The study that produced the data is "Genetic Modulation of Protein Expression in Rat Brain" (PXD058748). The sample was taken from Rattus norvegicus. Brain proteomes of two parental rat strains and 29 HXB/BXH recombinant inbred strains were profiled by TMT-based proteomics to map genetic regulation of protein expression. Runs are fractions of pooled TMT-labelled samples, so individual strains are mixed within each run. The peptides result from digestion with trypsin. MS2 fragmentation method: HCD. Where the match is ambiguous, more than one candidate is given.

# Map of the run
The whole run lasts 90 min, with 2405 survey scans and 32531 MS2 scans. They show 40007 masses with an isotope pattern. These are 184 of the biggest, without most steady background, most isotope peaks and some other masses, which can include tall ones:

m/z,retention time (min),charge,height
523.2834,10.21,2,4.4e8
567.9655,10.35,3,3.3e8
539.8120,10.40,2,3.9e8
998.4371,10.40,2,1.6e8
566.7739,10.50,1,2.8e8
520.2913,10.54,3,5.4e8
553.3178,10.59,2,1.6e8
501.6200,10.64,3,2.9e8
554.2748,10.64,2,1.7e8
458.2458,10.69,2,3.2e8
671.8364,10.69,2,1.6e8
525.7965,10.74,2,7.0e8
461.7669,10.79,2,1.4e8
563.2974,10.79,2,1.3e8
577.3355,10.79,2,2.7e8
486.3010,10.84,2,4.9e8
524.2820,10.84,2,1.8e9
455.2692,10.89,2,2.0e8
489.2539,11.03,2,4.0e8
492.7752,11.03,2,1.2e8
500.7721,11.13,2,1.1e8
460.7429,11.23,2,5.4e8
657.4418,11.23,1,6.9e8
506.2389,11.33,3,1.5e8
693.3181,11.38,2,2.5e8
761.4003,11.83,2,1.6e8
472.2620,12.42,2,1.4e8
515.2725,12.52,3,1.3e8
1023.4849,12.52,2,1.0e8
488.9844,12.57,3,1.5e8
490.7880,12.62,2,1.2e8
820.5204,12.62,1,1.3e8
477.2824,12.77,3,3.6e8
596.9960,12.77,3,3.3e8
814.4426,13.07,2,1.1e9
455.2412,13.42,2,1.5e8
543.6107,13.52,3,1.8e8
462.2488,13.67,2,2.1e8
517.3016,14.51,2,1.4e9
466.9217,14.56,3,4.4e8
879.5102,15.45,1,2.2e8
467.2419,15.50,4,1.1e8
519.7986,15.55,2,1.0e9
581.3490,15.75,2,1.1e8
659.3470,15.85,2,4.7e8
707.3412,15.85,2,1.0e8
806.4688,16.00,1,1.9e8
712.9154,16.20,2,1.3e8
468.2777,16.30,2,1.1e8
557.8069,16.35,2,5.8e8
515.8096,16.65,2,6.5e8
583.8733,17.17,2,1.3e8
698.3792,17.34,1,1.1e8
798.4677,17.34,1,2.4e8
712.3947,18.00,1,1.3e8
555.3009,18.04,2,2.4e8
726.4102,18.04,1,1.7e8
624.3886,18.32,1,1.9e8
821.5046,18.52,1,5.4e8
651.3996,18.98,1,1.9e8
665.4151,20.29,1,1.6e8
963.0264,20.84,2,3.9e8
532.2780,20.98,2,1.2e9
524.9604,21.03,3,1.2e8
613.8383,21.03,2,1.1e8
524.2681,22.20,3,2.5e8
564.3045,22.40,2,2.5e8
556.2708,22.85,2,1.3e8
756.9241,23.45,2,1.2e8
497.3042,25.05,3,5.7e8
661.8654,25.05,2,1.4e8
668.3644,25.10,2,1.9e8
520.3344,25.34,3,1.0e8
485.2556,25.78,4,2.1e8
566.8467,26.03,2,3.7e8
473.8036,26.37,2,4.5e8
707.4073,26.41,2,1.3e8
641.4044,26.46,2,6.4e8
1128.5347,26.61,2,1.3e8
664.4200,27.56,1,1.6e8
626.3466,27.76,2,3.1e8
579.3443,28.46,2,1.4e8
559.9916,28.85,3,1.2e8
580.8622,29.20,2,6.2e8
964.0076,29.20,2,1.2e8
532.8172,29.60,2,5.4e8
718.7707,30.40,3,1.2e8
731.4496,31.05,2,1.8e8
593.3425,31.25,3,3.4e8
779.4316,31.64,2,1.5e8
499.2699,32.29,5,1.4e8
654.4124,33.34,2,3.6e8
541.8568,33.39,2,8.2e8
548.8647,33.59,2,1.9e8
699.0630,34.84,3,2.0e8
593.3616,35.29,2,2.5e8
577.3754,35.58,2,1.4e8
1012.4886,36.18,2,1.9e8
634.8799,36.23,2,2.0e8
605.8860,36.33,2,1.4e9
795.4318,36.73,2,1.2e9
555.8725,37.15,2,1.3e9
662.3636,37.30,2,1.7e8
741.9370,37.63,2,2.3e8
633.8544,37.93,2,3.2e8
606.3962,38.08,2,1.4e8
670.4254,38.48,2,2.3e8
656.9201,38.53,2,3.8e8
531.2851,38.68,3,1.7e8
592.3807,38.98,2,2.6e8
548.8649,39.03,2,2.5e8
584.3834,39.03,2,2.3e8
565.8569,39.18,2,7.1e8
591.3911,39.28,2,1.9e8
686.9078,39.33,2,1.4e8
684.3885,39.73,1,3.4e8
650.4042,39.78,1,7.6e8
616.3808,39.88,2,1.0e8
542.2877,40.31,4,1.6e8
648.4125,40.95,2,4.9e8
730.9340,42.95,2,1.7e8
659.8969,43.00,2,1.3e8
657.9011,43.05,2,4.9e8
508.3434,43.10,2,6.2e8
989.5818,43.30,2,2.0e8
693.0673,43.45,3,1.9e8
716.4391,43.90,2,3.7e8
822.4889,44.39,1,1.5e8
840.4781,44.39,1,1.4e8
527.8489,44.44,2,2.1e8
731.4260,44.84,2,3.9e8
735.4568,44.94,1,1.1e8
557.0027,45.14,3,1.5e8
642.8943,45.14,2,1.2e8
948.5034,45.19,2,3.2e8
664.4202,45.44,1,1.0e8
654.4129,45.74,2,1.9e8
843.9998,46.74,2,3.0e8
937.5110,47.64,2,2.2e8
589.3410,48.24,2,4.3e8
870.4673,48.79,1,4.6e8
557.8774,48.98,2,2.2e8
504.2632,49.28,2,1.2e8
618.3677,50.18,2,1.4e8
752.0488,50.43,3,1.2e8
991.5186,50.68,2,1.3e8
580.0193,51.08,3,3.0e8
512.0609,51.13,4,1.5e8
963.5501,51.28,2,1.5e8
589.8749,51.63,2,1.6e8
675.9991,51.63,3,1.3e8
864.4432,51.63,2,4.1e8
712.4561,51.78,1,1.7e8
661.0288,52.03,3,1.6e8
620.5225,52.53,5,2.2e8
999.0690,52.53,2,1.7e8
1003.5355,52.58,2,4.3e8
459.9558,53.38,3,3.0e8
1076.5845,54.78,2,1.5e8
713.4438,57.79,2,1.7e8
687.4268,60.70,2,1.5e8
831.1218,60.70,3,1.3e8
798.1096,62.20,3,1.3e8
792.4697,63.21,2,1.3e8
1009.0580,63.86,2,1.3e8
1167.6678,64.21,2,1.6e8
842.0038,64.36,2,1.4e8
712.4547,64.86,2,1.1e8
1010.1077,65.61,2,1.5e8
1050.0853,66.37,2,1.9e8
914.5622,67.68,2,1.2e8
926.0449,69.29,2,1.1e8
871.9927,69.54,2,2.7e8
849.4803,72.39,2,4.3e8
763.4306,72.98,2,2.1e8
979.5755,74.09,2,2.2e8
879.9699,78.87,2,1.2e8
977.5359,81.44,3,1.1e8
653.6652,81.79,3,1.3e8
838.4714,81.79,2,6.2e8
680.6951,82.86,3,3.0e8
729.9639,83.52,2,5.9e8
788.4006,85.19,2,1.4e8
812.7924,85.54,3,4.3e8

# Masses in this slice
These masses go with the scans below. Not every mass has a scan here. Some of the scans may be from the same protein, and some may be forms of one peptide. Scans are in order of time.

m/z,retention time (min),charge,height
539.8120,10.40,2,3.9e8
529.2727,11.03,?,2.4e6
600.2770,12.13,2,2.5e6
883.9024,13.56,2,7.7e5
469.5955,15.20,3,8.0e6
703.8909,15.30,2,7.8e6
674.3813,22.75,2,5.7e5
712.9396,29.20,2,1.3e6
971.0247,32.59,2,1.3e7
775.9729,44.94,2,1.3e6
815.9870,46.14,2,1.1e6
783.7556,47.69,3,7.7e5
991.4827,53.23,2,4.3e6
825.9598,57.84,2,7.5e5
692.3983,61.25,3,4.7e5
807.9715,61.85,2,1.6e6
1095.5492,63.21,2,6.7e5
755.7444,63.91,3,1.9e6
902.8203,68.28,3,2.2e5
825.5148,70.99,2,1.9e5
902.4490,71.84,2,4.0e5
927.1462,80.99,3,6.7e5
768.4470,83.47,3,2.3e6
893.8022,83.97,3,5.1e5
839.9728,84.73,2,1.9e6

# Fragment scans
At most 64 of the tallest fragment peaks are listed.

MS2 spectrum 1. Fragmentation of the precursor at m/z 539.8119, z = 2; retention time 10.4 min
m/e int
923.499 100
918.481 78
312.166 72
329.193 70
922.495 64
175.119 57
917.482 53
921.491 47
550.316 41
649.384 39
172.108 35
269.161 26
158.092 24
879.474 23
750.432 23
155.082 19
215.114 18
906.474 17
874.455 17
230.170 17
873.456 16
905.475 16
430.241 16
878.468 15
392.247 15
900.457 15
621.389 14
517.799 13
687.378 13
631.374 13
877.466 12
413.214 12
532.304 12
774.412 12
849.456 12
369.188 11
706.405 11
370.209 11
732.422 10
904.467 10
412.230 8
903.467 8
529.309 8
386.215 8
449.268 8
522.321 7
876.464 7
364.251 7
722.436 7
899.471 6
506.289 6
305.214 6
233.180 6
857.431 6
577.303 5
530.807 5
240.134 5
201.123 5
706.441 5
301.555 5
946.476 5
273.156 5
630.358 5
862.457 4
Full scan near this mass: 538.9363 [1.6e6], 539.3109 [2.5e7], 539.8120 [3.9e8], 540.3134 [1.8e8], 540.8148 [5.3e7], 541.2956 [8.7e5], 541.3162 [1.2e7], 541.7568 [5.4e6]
Leading candidate: [TMTpro]-SGTVTPGR
Est. probability: 99%
Peaks accounted for:
312.166: y3-NH3
329.193: y3
175.119: y1
550.316: b3
649.384: b4
158.092: y1-NH3
750.432: b5
215.114: y2-NH3
430.241: y4
392.247: b1
621.389: a4
687.378: y7
631.374: b4-H2O
413.214: y4-NH3
532.304: b3-H2O
732.422: b5-H2O
412.230: y4-H2O
529.309: y5
449.268: b2
522.321: a3
364.251: a1
722.436: a5
305.214: cleaved tag
530.807: precursor-H2O++
630.358: y6

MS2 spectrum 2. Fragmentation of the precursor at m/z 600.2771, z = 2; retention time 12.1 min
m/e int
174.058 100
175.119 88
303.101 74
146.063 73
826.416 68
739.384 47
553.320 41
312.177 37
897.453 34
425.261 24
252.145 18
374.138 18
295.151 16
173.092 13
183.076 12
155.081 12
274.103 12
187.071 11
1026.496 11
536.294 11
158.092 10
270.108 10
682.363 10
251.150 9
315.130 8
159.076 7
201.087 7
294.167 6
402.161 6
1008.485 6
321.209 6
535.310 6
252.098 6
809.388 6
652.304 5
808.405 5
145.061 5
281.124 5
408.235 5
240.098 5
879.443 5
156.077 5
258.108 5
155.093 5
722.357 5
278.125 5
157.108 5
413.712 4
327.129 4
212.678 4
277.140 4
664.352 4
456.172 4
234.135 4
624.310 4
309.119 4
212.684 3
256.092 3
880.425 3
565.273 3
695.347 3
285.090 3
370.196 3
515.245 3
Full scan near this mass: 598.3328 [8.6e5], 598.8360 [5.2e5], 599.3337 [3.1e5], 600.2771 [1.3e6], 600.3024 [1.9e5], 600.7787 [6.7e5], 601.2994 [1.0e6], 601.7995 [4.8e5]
Leading candidate: [Acetyl]-MEASGEQLHR
Est. probability: 99%
Peaks accounted for:
174.058: b1
175.119: y1
303.101: b2
146.063: a1
826.416: y7
739.384: y6
553.320: y4
312.177: y2
897.453: y8
425.261: y3
374.138: b3
295.151: y2-NH3
173.092: internal EA-CO
183.076: internal EA-H2O
274.103: internal SGE
187.071: internal GE
1026.496: y9
536.294: y4-NH3
158.092: y1-NH3
682.363: y5
251.150: internal LH
315.130: internal GEQ
159.076: internal AS
201.087: internal EA
294.167: y2-H2O
402.161: internal SGEQ
1008.485: y9-H2O
535.310: y4-H2O
809.388: y7-NH3
808.405: y7-H2O
145.061: internal SG
408.235: y3-NH3
240.098: internal EQ-H2O
879.443: y8-H2O
258.108: internal EQ
722.357: y6-NH3
157.108: y1-H2O
413.712: y7++
664.352: y5-H2O
256.092: internal SGE-H2O
880.425: y8-NH3
285.090: b2-H2O
370.196: y6++

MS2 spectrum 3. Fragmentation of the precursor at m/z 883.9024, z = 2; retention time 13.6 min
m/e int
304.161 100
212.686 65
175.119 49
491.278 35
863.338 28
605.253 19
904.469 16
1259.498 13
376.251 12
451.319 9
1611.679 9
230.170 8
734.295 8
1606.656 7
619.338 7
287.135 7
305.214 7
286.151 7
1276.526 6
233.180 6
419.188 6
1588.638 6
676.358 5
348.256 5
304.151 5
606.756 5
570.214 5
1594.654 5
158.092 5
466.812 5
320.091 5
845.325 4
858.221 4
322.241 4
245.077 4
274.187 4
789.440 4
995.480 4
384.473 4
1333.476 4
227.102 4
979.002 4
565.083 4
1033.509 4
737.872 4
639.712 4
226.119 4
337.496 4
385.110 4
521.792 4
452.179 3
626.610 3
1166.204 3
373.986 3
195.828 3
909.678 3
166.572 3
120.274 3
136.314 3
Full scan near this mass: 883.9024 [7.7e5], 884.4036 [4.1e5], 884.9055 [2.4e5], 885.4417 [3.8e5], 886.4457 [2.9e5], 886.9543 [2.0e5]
Leading candidate: [TMTpro]-ADQGLDEEGEDER
Est. probability: 99%
Peaks accounted for:
304.161: y2
175.119: y1
491.278: b2
863.338: y7
605.253: y5
904.469: b6
1259.498: y11-NH3
376.251: b1
734.295: y6
619.338: b3
287.135: y2-NH3
305.214: cleaved tag
286.151: y2-H2O
1276.526: y11
419.188: y3
676.358: b4
348.256: a1
158.092: y1-NH3
845.325: y7-H2O
245.077: internal DE
789.440: b5
1033.509: b7

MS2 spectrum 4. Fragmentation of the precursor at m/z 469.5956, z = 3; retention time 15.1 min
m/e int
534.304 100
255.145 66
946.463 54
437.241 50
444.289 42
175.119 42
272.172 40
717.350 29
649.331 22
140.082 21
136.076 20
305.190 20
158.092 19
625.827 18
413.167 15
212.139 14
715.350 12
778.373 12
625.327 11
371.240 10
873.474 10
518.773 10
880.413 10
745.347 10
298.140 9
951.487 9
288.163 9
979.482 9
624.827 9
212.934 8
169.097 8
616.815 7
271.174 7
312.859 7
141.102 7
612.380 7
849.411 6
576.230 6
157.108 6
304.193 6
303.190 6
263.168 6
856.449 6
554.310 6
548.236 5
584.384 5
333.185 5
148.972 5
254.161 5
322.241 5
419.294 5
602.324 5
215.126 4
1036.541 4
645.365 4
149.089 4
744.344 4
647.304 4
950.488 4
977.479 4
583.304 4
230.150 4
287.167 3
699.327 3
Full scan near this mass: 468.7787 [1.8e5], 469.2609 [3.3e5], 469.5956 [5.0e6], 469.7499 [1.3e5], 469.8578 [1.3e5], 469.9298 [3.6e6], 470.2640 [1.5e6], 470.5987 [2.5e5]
Leading candidate: [TMTpro]-RPAEDYVPR
Est. probability: 99%
Peaks accounted for:
534.304: y4
255.145: y2-NH3
946.463: y8
437.241: b5++
175.119: y1
272.172: y2
649.331: y5
136.076: imm. Y
158.092: y1-NH3
413.167: internal PAED
778.373: y6
371.240: y3
873.474: b5
518.773: b6++
298.140: internal PAE
169.097: internal PA
271.174: b2-NH3++
141.102: internal PA-CO
612.380: b3-NH3
849.411: y7
576.230: internal PAEDY
157.108: y1-H2O
856.449: b5-NH3
254.161: y2-H2O
1036.541: b6

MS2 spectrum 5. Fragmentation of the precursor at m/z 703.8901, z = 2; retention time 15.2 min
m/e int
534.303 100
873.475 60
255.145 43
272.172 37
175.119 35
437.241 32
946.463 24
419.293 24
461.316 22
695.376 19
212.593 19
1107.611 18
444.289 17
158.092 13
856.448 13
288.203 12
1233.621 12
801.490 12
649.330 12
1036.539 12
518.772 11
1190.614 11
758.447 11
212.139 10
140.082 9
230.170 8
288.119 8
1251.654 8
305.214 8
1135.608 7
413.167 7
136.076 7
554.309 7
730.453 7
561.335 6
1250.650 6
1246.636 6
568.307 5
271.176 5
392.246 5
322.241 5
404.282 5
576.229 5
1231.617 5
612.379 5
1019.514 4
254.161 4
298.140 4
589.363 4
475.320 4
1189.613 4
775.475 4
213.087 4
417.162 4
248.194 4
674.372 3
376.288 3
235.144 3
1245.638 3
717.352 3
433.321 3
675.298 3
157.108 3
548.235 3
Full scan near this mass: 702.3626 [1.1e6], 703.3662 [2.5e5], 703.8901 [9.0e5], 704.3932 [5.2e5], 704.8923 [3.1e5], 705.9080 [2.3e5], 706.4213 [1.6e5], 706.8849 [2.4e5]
Same neutral mass as scan 4, at another charge and at about the same time. Recurring here: that scan's b5++, b6, b6++, y1, y2, y4, y5 and y8.
Leading candidate: [TMTpro]-RPAEDYVPR
Est. probability: 99%
Peaks accounted for:
534.303: y4
873.475: b5
255.145: y2-NH3
272.172: y2
175.119: y1
437.241: b5++
946.463: y8
461.316: b1
695.376: precursor-NH3++
1107.611: a7
158.092: y1-NH3
856.448: b5-NH3
649.330: y5
1036.539: b6
518.772: b6++
758.447: b4
305.214: cleaved tag
1135.608: b7
413.167: internal PAED
136.076: imm. Y
730.453: a4
568.307: b7++
576.229: internal PAEDY
612.379: b3-NH3
1019.514: b6-NH3
254.161: y2-H2O
298.140: internal PAE
433.321: a1
675.298: internal PAEDYV
157.108: y1-H2O

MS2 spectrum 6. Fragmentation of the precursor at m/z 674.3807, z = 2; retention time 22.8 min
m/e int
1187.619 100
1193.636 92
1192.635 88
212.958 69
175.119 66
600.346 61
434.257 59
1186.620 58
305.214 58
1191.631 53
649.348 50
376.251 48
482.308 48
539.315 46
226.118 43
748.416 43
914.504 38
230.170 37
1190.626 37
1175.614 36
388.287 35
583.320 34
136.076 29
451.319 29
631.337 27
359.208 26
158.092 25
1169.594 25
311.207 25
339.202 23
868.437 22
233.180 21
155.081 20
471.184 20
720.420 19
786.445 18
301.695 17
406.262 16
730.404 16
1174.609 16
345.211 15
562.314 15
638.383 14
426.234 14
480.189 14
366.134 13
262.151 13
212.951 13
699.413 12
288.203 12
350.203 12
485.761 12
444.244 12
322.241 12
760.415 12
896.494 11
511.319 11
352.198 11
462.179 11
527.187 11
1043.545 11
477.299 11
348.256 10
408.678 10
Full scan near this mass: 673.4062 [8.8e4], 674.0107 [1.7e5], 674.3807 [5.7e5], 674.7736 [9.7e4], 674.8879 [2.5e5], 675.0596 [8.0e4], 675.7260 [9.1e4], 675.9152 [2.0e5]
Leading candidate: [TMTpro]-EQSVPGALSR
Est. probability: 99%
Peaks accounted for:
175.119: y1
600.346: y6
434.257: b1
305.214: cleaved tag
649.348: b3
226.118: internal PGA
748.416: b4
914.504: y9
583.320: y6-NH3
631.337: b3-H2O
158.092: y1-NH3
339.202: internal PGAL
720.420: a4
786.445: y8
406.262: a1
730.404: b4-H2O
562.314: b2
426.234: internal PGALS
262.151: y2
699.413: y7
896.494: y9-H2O

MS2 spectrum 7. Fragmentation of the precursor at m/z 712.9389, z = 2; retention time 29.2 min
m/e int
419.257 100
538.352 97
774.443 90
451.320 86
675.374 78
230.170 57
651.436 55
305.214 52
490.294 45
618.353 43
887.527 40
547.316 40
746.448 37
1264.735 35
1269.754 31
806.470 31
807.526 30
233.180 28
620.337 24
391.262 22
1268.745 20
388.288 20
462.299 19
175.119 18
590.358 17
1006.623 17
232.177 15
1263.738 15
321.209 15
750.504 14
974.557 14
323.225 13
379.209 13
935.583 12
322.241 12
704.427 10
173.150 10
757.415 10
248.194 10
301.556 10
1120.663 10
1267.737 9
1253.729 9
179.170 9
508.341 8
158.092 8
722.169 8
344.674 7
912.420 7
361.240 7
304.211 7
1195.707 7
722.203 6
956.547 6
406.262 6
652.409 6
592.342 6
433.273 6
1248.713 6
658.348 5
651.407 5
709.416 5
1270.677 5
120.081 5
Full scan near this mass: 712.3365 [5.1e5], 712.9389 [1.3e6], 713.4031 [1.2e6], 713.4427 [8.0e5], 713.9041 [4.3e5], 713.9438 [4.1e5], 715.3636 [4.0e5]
Leading candidate: [TMTpro]-NAGAGVISK[TMTpro]
Est. probability: 99%
Peaks accounted for:
419.257: b1
538.352: y2
774.443: b6
451.320: y1
675.374: b5
651.436: y3
305.214: cleaved tag
490.294: b2
618.353: b4
887.527: b7
547.316: b3
746.448: a6
807.526: y5
391.262: a1
462.299: a2
590.358: a4
1006.623: y8
750.504: y4
974.557: b8
935.583: y7
704.427: precursor-NH3++
757.415: b6-NH3
956.547: b8-H2O
658.348: b5-NH3

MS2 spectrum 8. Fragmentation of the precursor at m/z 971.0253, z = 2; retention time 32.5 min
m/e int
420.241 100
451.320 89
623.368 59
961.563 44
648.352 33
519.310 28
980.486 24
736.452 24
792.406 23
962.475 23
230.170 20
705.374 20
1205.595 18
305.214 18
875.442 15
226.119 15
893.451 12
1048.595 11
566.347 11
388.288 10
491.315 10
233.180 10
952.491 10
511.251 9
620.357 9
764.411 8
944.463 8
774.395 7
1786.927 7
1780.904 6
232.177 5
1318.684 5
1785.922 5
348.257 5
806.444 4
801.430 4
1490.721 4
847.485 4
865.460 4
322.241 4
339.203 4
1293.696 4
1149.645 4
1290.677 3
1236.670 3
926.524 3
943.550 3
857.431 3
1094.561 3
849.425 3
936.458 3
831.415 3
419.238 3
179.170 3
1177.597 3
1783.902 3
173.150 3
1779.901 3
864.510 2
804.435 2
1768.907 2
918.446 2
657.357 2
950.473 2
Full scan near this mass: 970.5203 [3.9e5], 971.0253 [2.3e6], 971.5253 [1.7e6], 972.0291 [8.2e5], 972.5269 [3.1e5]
Leading candidate: [TMTpro]-DVEGSTSPQIGDK[TMTpro]
Est. probability: 99%
Peaks accounted for:
420.241: b1
451.320: y1
623.368: y3
961.563: y6
648.352: b3
519.310: b2
980.486: b7
736.452: y4
792.406: b5
962.475: b7-H2O
705.374: b4
1205.595: b9
305.214: cleaved tag
875.442: b6-H2O
226.119: internal PQ
893.451: b6
1048.595: y7
566.347: y2
491.315: a2
952.491: a7
511.251: internal PQIGD
620.357: a3
764.411: a5
774.395: b5-H2O
1318.684: b10
1490.721: b12
847.485: y5-NH3
865.460: a6
339.203: internal PQI
1293.696: y10
1149.645: y8
1236.670: y9
943.550: y6-H2O
1177.597: a9
864.510: y5

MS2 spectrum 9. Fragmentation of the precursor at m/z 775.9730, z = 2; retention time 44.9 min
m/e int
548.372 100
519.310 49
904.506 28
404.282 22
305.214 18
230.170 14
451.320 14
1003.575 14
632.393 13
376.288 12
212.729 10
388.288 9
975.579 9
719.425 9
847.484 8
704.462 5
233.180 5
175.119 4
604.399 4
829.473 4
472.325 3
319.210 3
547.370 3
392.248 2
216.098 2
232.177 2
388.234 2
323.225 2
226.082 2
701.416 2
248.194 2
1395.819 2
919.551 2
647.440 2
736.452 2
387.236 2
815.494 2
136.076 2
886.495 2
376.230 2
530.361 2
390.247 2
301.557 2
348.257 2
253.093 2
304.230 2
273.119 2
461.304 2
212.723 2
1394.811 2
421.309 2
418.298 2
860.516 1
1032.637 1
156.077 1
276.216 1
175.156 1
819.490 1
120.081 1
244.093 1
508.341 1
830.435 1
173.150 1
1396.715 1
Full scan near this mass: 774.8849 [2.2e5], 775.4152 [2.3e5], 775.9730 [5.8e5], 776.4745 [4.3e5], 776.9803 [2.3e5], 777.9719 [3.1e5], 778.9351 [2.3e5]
Leading candidate: [TMTpro]-VDISQGVPK[TMTpro]
Est. probability: 99%
Peaks accounted for:
548.372: y2
519.310: b2
904.506: b6
404.282: b1
305.214: cleaved tag
451.320: y1
1003.575: b7
632.393: b3
376.288: a1
975.579: a7
719.425: b4
847.484: b5
704.462: y4
604.399: a3
829.473: b5-H2O
216.098: internal SQ
701.416: b4-H2O
919.551: y6
647.440: y3
815.494: y5-NH3
886.495: b6-H2O
530.361: y2-H2O
273.119: internal SQG
1032.637: y7
819.490: a5

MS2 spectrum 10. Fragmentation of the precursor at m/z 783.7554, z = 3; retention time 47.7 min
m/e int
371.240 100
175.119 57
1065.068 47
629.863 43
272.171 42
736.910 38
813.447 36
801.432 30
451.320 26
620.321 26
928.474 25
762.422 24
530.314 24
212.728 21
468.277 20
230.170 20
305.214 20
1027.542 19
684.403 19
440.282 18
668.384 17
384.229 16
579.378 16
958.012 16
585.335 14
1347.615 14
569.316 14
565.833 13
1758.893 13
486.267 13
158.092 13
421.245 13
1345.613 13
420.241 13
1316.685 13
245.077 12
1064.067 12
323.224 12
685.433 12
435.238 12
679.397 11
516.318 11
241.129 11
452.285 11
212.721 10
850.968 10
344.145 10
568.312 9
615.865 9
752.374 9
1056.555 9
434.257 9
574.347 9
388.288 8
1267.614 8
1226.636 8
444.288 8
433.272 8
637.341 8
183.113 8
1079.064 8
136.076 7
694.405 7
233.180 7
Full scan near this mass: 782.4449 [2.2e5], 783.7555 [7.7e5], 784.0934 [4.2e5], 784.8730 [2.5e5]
Leading candidate: [TMTpro]-RLQQTQAQVDEVVDIM[Oxidation]R
Est. probability: 99%
Peaks accounted for:
371.240: y3-CH4SO
175.119: y1
629.863: b8++
736.910: b10++
813.447: y7-CH4SO
801.432: b11++
928.474: y8-CH4SO
762.422: precursor-CH4SO+++
530.314: b6++
305.214: cleaved tag
1027.542: y9-CH4SO
684.403: y6-CH4SO
958.012: b14++
585.335: y5-CH4SO
565.833: b7++
486.267: y4-CH4SO
158.092: y1-NH3
685.433: b3-NH3
435.238: y3
679.397: b9++
850.968: b12++
344.145: internal VDE
1226.636: y11-CH4SO
1079.064: b16-H2O++

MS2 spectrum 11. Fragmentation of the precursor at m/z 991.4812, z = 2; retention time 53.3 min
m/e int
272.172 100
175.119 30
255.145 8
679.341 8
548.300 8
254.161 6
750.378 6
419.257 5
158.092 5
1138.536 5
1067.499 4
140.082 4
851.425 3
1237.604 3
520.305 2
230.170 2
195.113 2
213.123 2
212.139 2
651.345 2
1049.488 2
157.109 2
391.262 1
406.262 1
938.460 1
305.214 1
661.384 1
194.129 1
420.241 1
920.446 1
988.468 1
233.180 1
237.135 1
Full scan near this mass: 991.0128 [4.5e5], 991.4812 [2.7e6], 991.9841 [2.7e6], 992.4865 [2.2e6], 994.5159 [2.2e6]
Leading candidate: [TMTpro]-NEMATSEAVMGLGDPR
Est. probability: 99%
Peaks accounted for:
272.172: y2
175.119: y1
255.145: y2-NH3
679.341: b3
548.300: b2
254.161: y2-H2O
750.378: b4
419.257: b1
158.092: y1-NH3
1138.536: b8
1067.499: b7
851.425: b5
1237.604: b9
520.305: a2
651.345: a3
1049.488: b7-H2O
157.109: y1-H2O
391.262: a1
938.460: b6
305.214: cleaved tag
920.446: b6-H2O

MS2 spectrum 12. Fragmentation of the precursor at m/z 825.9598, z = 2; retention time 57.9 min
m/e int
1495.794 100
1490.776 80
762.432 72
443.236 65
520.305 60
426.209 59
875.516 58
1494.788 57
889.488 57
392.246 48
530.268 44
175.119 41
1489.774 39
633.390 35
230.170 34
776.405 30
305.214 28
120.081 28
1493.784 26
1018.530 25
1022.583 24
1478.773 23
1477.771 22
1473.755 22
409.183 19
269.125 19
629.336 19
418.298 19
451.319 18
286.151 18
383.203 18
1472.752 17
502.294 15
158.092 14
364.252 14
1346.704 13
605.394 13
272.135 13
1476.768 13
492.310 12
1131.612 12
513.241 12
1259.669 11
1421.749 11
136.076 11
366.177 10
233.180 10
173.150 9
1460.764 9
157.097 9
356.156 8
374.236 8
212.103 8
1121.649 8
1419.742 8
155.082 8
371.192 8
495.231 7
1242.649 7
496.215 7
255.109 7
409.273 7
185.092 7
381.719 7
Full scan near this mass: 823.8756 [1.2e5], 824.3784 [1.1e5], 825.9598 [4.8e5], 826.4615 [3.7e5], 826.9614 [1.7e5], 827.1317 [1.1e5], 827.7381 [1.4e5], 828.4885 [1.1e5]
Leading candidate: [TMTpro]-SQIELFVSPGNR
Est. probability: 99%
Peaks accounted for:
762.432: b4
443.236: y4
520.305: b2
426.209: y4-NH3
875.516: b5
889.488: y8
392.246: b1
530.268: y5
175.119: y1
633.390: b3
776.405: y7
305.214: cleaved tag
120.081: imm. F
1018.530: y9
1022.583: b6
269.125: internal PGN
629.336: y6
502.294: b2-H2O
158.092: y1-NH3
364.252: a1
605.394: a3
272.135: y2-NH3
492.310: a2
1131.612: y10
513.241: y5-NH3
1259.669: y11
157.097: internal SP-CO
356.156: internal SPGN
1121.649: b7
155.082: internal PG
371.192: internal QIE
1242.649: y11-NH3
185.092: internal SP

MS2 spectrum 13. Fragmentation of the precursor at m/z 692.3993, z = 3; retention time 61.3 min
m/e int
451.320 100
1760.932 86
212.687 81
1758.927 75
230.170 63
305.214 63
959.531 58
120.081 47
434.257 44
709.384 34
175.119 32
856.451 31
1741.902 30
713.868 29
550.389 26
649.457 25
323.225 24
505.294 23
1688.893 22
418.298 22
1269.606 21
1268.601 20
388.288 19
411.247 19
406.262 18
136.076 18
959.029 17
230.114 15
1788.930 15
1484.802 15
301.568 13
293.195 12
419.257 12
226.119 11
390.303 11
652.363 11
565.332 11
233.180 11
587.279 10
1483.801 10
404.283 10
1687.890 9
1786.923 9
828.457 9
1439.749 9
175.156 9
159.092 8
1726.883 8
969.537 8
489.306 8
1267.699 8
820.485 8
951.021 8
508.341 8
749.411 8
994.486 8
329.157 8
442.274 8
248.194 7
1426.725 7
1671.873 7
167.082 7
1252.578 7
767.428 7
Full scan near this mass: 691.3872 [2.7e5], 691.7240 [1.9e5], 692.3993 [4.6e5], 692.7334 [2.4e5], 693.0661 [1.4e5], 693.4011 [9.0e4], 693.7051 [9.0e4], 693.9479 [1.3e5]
Leading candidate: [TMTpro]-EAFGFIERGDVVK[TMTpro]
Est. probability: 99%
Peaks accounted for:
451.320: y1
305.214: cleaved tag
120.081: imm. F
434.257: b1
709.384: b4
856.451: b5
713.868: b10++
550.389: y2
649.457: y3
505.294: b2
406.262: a1
652.363: b3
828.457: a5
969.537: b6
489.306: y6++
329.157: internal RGD
1426.725: b10

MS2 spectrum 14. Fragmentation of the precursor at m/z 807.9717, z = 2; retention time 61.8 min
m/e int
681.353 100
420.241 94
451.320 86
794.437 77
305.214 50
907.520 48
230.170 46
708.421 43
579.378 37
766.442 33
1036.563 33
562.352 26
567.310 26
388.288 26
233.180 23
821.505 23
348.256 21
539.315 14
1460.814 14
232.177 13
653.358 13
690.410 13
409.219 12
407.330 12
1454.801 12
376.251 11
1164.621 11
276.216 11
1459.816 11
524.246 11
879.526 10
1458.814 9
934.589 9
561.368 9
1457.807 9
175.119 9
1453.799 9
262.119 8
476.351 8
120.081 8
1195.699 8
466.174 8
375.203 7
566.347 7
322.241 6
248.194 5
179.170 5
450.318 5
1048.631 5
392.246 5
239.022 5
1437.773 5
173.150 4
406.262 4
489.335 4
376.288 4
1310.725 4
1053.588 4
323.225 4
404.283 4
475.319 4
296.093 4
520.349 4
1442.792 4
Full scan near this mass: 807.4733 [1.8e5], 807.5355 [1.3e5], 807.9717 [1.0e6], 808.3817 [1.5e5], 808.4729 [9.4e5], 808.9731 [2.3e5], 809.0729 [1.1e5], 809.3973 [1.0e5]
Leading candidate: [TMTpro]-DFNLLEQK[TMTpro]
Est. probability: 99%
Peaks accounted for:
681.353: b3
420.241: b1
451.320: y1
794.437: b4
305.214: cleaved tag
907.520: b5
708.421: y3
579.378: y2
766.442: a4
1036.563: b6
562.352: y2-NH3
567.310: b2
821.505: y4
539.315: a2
653.358: a3
690.410: y3-H2O
1164.621: b7
879.526: a5
934.589: y5
561.368: y2-H2O
262.119: internal FN
120.081: imm. F
1195.699: y7
375.203: internal FNL
1048.631: y6
392.246: a1

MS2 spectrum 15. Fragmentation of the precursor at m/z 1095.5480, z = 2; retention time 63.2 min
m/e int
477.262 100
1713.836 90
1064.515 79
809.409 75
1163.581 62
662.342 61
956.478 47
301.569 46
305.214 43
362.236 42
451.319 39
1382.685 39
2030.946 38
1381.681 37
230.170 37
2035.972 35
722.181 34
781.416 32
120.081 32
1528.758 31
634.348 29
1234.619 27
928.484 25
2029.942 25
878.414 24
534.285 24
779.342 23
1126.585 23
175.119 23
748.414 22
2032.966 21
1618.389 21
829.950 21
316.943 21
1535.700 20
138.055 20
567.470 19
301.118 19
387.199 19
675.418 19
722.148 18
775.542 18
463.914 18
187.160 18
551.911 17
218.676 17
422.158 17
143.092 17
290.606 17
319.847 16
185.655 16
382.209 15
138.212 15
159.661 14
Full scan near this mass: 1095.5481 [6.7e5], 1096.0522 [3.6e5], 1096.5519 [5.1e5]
Leading candidate: [TMTpro]-GDGQFFAVSVVC[Carbamidomethyl]SQTGAR
Est. probability: 99%
Peaks accounted for:
477.262: b2
1713.836: y16
1064.515: y10
809.409: b5
1163.581: y11
662.342: b4
956.478: b6
305.214: cleaved tag
362.236: b1
1382.685: y13 isotope
1381.681: y13
781.416: a5
120.081: imm. F
1528.758: y14
634.348: a4
1234.619: y12
928.484: a6
878.414: y8
534.285: b3
779.342: y7
1126.585: b8
175.119: y1
387.199: y4-NH3

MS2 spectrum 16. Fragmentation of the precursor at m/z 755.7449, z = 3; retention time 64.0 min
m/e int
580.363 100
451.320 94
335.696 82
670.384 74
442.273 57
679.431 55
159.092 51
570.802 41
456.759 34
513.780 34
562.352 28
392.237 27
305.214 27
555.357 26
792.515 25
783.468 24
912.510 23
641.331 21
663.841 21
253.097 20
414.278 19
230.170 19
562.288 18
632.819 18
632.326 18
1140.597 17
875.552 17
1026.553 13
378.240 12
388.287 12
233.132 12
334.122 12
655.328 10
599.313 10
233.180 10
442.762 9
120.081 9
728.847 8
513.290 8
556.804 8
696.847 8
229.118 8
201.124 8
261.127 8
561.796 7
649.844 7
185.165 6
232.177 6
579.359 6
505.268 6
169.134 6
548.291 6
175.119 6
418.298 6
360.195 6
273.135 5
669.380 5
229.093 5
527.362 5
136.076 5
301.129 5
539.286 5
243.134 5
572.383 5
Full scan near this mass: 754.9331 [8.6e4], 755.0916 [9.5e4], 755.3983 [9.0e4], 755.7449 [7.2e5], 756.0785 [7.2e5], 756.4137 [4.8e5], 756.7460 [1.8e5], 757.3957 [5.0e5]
Leading candidate: [TMTpro]-HLDLENNWM[Oxidation]LVEK[TMTpro]
Est. probability: 99%
Peaks accounted for:
580.363: y2
451.320: y1
335.696: b3++
670.384: b3
442.273: b1
679.431: y3
159.092: imm. W
570.802: b7++
456.759: b5++
513.780: b6++
562.352: y2-H2O
392.237: b4++
305.214: cleaved tag
555.357: b2
792.515: y4
783.468: b4
912.510: b5
663.841: b8++
414.278: a1
562.288: b7-NH3++
1140.597: b7
875.552: y5-CH4SO
1026.553: b6
233.132: internal M[Oxidation]L-CO
334.122: internal WM[Oxidation]
655.328: b8-NH3++
728.847: b9-NH3++
229.118: internal LD
201.124: internal LD-CO
261.127: internal M[Oxidation]L
561.796: b7-H2O++
505.268: b6-NH3++
360.195: internal M[Oxidation]LV
273.135: internal NW-CO
229.093: internal NN
527.362: a2
301.129: internal NW
243.134: internal LE

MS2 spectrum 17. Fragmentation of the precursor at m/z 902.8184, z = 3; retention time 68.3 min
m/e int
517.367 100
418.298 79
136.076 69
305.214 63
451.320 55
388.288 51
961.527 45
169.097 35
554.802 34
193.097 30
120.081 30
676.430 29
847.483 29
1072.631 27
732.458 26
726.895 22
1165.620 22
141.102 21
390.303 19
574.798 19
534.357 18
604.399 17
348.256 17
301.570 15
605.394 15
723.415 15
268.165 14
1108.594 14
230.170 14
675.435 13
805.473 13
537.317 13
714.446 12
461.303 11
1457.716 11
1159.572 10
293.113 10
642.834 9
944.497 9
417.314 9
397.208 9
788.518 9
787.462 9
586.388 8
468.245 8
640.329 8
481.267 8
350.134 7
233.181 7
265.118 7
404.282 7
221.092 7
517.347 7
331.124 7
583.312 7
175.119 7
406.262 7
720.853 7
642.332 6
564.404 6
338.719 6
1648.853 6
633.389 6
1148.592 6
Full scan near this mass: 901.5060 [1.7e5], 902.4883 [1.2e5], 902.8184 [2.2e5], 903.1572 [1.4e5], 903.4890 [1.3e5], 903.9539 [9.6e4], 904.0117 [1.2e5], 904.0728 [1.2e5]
Leading candidate: [TMTpro]-LVSQDNFGYELPAVEAAM[Oxidation]K[TMTpro]
Est. probability: 99%
Peaks accounted for:
517.367: b2
418.298: b1
136.076: imm. Y
305.214: cleaved tag
451.320: y1
961.527: b6
169.097: internal PA
193.097: internal GY-CO
120.081: imm. F
676.430: y4-CH4SO
847.483: b5
1072.631: y8-CH4SO
732.458: b4
1165.620: b8
141.102: internal PA-CO
390.303: a1
534.357: y2-CH4SO
604.399: b3
605.394: y3-CH4SO
268.165: internal PAV
1108.594: b7
805.473: y5-CH4SO
714.446: b4-H2O
1457.716: b10
293.113: internal YE
944.497: b6-NH3
397.208: internal PAVE
586.388: b3-H2O
468.245: internal PAVEA
350.134: internal GYE
265.118: internal YE-CO
221.092: internal GY
331.124: internal SQD
1148.592: b8-NH3

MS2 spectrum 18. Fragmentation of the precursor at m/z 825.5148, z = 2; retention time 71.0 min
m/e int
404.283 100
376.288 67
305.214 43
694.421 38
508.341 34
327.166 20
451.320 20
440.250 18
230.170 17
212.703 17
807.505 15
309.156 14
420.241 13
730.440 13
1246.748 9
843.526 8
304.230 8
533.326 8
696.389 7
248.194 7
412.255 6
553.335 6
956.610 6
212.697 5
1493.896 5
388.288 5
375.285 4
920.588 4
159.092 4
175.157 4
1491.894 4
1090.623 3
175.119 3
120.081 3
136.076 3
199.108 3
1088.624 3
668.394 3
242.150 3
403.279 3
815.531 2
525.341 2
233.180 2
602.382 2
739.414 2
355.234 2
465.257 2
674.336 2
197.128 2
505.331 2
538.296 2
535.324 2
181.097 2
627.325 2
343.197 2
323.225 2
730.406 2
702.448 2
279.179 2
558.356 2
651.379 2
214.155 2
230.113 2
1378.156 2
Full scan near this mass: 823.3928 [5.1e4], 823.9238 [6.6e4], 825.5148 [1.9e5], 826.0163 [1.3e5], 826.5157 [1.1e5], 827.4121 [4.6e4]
Leading candidate: [TMTpro]-VPTQIIWGK[TMTpro]
Est. probability: 99%
Peaks accounted for:
404.283: b1
376.288: a1
305.214: cleaved tag
694.421: y3
508.341: y2
327.166: internal PTQ
451.320: y1
440.250: internal PTQI
807.505: y4
309.156: internal PTQ-H2O
730.440: b4
1246.748: y8
843.526: b5
553.335: internal PTQII
956.610: b6
920.588: y5
159.092: imm. W
199.108: internal PT
242.150: internal QI
815.531: a5
602.382: b3
739.414: internal PTQIIW
355.234: internal QII
181.097: internal PT-H2O
343.197: internal TQI
702.448: a4
214.155: internal QI-CO
230.113: internal TQ

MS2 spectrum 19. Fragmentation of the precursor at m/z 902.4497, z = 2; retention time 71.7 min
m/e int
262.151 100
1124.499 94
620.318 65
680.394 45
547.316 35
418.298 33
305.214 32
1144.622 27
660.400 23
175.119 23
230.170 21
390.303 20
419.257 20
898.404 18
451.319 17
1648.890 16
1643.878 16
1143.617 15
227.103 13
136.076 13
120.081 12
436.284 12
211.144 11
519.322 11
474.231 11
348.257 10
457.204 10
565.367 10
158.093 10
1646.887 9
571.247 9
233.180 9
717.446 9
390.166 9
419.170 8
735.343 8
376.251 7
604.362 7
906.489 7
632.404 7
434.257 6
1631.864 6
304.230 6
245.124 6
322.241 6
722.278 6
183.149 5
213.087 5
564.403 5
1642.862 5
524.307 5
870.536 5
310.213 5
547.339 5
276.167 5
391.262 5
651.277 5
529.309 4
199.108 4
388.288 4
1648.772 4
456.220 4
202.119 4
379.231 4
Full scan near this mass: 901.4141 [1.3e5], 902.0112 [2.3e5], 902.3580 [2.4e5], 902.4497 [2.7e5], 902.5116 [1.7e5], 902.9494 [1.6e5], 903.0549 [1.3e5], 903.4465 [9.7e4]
Leading candidate: [TMTpro]-LFDPEYFNPDSR
Est. probability: 99%
Peaks accounted for:
262.151: y2
1124.499: y9
680.394: b3
418.298: b1
305.214: cleaved tag
175.119: y1
390.303: a1
898.404: y7
227.103: internal PE
136.076: imm. Y
120.081: imm. F
474.231: y4
457.204: y4-NH3
565.367: b2
158.093: y1-NH3
571.247: y5-NH3
390.166: internal PEY
735.343: y6
906.489: b5
245.124: y2-NH3
213.087: internal DP
651.277: internal PEYFN
199.108: internal PE-CO
456.220: y4-H2O
Apparently also in the isolation window: [TMTpro]-NQLPLVVDAIC[Carbamidomethyl]TR, 2+, precursor 902.01. Ions: y2 276.167, b2 547.316, y5 620.318, b3 660.400, b5 870.536, y10 1143.617

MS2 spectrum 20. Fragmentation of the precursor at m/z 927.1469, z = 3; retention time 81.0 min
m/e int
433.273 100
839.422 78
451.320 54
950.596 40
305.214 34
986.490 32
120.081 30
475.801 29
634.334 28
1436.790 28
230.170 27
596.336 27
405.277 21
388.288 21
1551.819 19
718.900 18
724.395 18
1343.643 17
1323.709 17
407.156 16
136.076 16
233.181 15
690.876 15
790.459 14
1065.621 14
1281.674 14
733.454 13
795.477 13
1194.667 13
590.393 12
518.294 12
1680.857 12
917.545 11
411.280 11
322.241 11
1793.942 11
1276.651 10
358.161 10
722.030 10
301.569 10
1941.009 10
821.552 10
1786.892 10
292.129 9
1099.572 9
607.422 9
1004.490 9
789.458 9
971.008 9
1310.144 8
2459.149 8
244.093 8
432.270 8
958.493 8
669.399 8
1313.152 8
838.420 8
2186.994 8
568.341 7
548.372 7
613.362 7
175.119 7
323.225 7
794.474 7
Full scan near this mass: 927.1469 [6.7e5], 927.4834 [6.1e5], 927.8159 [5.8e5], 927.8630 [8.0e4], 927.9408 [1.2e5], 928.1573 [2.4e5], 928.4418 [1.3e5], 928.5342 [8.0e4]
Leading candidate: [TMTpro]-QYQDFLEDLEEDETIRK[TMTpro]
Est. probability: 99%
Peaks accounted for:
433.273: b1
839.422: b4
451.320: y1
950.596: y5
305.214: cleaved tag
986.490: b5
120.081: imm. F
475.801: y5++
1436.790: y9
596.336: b2
405.277: a1
1551.819: y10
718.900: y9++
724.395: b3
1343.643: b8
1323.709: y8
407.156: internal YQD
136.076: imm. Y
1065.621: y6
1194.667: y7
590.393: y2-NH3
1680.857: y11
411.280: y4++
1793.942: y12
358.161: internal LED
1941.009: y13
821.552: y4
292.129: internal YQ
1099.572: b6
607.422: y2
971.008: y13++
244.093: internal QD
958.493: a5
568.341: a2

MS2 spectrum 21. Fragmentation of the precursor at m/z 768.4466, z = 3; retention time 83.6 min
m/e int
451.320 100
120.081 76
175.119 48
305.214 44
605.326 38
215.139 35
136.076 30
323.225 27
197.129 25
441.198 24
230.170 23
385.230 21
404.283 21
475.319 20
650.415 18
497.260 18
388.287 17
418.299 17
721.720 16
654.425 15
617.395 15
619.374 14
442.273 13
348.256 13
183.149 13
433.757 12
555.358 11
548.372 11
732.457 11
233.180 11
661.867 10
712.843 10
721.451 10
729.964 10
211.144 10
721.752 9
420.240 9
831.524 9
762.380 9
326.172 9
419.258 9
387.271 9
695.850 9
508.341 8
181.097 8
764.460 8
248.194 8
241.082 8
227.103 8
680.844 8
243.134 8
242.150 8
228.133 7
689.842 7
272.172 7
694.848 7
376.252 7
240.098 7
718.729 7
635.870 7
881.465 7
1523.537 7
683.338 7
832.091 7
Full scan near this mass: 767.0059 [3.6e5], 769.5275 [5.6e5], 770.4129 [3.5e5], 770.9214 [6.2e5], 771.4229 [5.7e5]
Leading candidate: [TMTpro]-HLVDPIDDIFLAAQK[TMTpro]
Est. probability: 99%
Peaks accounted for:
451.320: y1
120.081: imm. F
305.214: cleaved tag
605.326: b8++
441.198: internal DPID
385.230: b4++
650.415: y3
654.425: b3
442.273: b1
433.757: b5++
555.358: b2
661.867: b9++
721.451: y4
326.172: internal DPI

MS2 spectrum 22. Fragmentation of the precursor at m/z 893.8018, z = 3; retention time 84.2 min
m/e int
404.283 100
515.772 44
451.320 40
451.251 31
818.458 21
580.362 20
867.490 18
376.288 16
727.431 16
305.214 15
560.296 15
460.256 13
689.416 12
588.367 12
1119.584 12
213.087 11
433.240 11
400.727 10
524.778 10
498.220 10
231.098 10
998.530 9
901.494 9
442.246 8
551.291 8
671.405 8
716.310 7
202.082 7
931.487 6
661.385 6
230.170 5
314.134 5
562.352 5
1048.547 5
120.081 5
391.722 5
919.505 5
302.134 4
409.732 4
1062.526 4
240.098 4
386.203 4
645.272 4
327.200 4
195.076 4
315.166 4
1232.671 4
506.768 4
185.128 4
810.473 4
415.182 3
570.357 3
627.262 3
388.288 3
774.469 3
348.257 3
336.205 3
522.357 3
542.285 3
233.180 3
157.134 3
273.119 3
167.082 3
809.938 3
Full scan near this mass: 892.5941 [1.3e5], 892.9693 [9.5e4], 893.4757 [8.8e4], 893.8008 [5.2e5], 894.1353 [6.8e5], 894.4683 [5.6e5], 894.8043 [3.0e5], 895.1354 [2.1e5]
Leading candidate: [TMTpro]-VPSTETEALASNLMGM[Oxidation]FEK[TMTpro]
Est. probability: 95%
Peaks accounted for:
404.283: b1
451.320: y1
818.458: b5
580.362: y2
867.490: y5-CH4SO
376.288: a1
727.431: y3
305.214: cleaved tag
689.416: b4
588.367: b3
1119.584: b8
213.087: internal TE-H2O
231.098: internal TE
998.530: y6-CH4SO
901.494: b6-H2O
671.405: b4-H2O
202.082: internal SN
931.487: y5
562.352: y2-H2O
1048.547: b7
120.081: imm. F
919.505: b6
302.134: internal TEA
1062.526: y6
386.203: internal LASN
645.272: internal PSTETE
315.166: internal SNL
1232.671: b9
185.128: internal AL
810.473: y4-CH4SO
415.182: internal PSTE
570.357: b3-H2O
157.134: internal AL-CO
273.119: internal ASN

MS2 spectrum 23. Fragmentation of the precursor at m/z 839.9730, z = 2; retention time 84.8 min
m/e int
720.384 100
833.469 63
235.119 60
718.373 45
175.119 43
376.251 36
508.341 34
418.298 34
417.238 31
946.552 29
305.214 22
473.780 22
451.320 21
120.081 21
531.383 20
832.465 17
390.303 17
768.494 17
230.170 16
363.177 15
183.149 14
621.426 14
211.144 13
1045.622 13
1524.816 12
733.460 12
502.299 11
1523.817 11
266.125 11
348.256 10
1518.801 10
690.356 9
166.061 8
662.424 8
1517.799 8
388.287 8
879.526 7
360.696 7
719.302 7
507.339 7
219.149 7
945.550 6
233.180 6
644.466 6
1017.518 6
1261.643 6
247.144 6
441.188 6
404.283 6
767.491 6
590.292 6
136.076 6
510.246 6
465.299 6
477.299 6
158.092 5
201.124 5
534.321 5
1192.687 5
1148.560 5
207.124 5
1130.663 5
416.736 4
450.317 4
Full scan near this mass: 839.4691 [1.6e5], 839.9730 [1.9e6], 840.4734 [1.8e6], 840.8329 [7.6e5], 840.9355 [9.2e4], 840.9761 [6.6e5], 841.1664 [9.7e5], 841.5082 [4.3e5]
Leading candidate: [TMTpro]-ILMAIDSELVDR
Est. probability: 99%
Peaks accounted for:
718.373: y6
175.119: y1
418.298: b1
305.214: cleaved tag
531.383: b2
390.303: a1
733.460: b4
502.299: y4
662.424: b3
1017.518: y9
1261.643: y11
158.092: y1-NH3
1148.560: y10

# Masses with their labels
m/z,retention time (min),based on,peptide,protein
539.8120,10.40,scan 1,[TMTpro]-SGTVTPGR,Negr1
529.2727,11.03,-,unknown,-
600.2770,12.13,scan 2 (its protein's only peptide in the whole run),[Acetyl]-MEASGEQLHR,Ppp1r3g (rests on one peptide)
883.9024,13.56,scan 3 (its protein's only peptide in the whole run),[TMTpro]-ADQGLDEEGEDER,Ints1 (rests on one peptide)
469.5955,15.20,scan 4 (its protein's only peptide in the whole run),[TMTpro]-RPAEDYVPR,Tceal5 (rests on one peptide)
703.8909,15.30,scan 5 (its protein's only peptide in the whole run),[TMTpro]-RPAEDYVPR,Tceal5 (rests on one peptide)
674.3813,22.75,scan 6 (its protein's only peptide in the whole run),[TMTpro]-EQSVPGALSR,Lix1l (rests on one peptide)
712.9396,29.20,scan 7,[TMTpro]-NAGAGVISK[TMTpro],Nmd3
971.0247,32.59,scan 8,[TMTpro]-DVEGSTSPQIGDK[TMTpro],Csde1
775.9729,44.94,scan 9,[TMTpro]-VDISQGVPK[TMTpro],Nmd3
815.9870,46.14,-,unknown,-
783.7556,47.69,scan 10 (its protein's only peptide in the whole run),[TMTpro]-RLQQTQAQVDEVVDIM[Oxidation]R,Vamp2 (rests on one peptide)
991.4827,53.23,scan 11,[TMTpro]-NEMATSEAVMGLGDPR,Gabrb2
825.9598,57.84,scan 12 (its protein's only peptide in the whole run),[TMTpro]-SQIELFVSPGNR,Ptprr (rests on one peptide)
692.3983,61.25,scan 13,[TMTpro]-EAFGFIERGDVVK[TMTpro],Csde1
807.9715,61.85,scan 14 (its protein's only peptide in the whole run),[TMTpro]-DFNLLEQK[TMTpro],Lama4 (rests on one peptide)
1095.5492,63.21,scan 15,[TMTpro]-GDGQFFAVSVVC[Carbamidomethyl]SQTGAR,Elp1
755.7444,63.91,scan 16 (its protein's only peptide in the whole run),[TMTpro]-HLDLENNWM[Oxidation]LVEK[TMTpro],Adk (rests on one peptide)
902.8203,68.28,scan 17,[TMTpro]-LVSQDNFGYELPAVEAAM[Oxidation]K[TMTpro],Sptbn4
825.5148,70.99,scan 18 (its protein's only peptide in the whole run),[TMTpro]-VPTQIIWGK[TMTpro],Abhd6 (rests on one peptide)
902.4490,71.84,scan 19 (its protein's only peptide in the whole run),[TMTpro]-LFDPEYFNPDSR,Sanbr (rests on one peptide)
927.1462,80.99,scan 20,[TMTpro]-QYQDFLEDLEEDETIRK[TMTpro],Nmd3
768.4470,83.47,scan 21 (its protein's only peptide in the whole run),[TMTpro]-HLVDPIDDIFLAAQK[TMTpro],Dglucy (rests on one peptide)
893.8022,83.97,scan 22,[TMTpro]-VPSTETEALASNLMGM[Oxidation]FEK[TMTpro],Gdi1
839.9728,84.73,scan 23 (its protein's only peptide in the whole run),[TMTpro]-ILMAIDSELVDR,Xpot (rests on one peptide)

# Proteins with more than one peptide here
- Scans 7, 9 and 20: 3 peptides of 60S ribosomal export protein NMD3 (Nmd3, F6PUQ7). These scans cover residues 82-90, 372-380 and 480-496 of its 545 residues.
- Scans 8 and 13: 2 peptides of Cold shock domain-containing protein E1 (Csde1, P18395). These scans cover residues 195-207 and 476-488 of its 798 residues.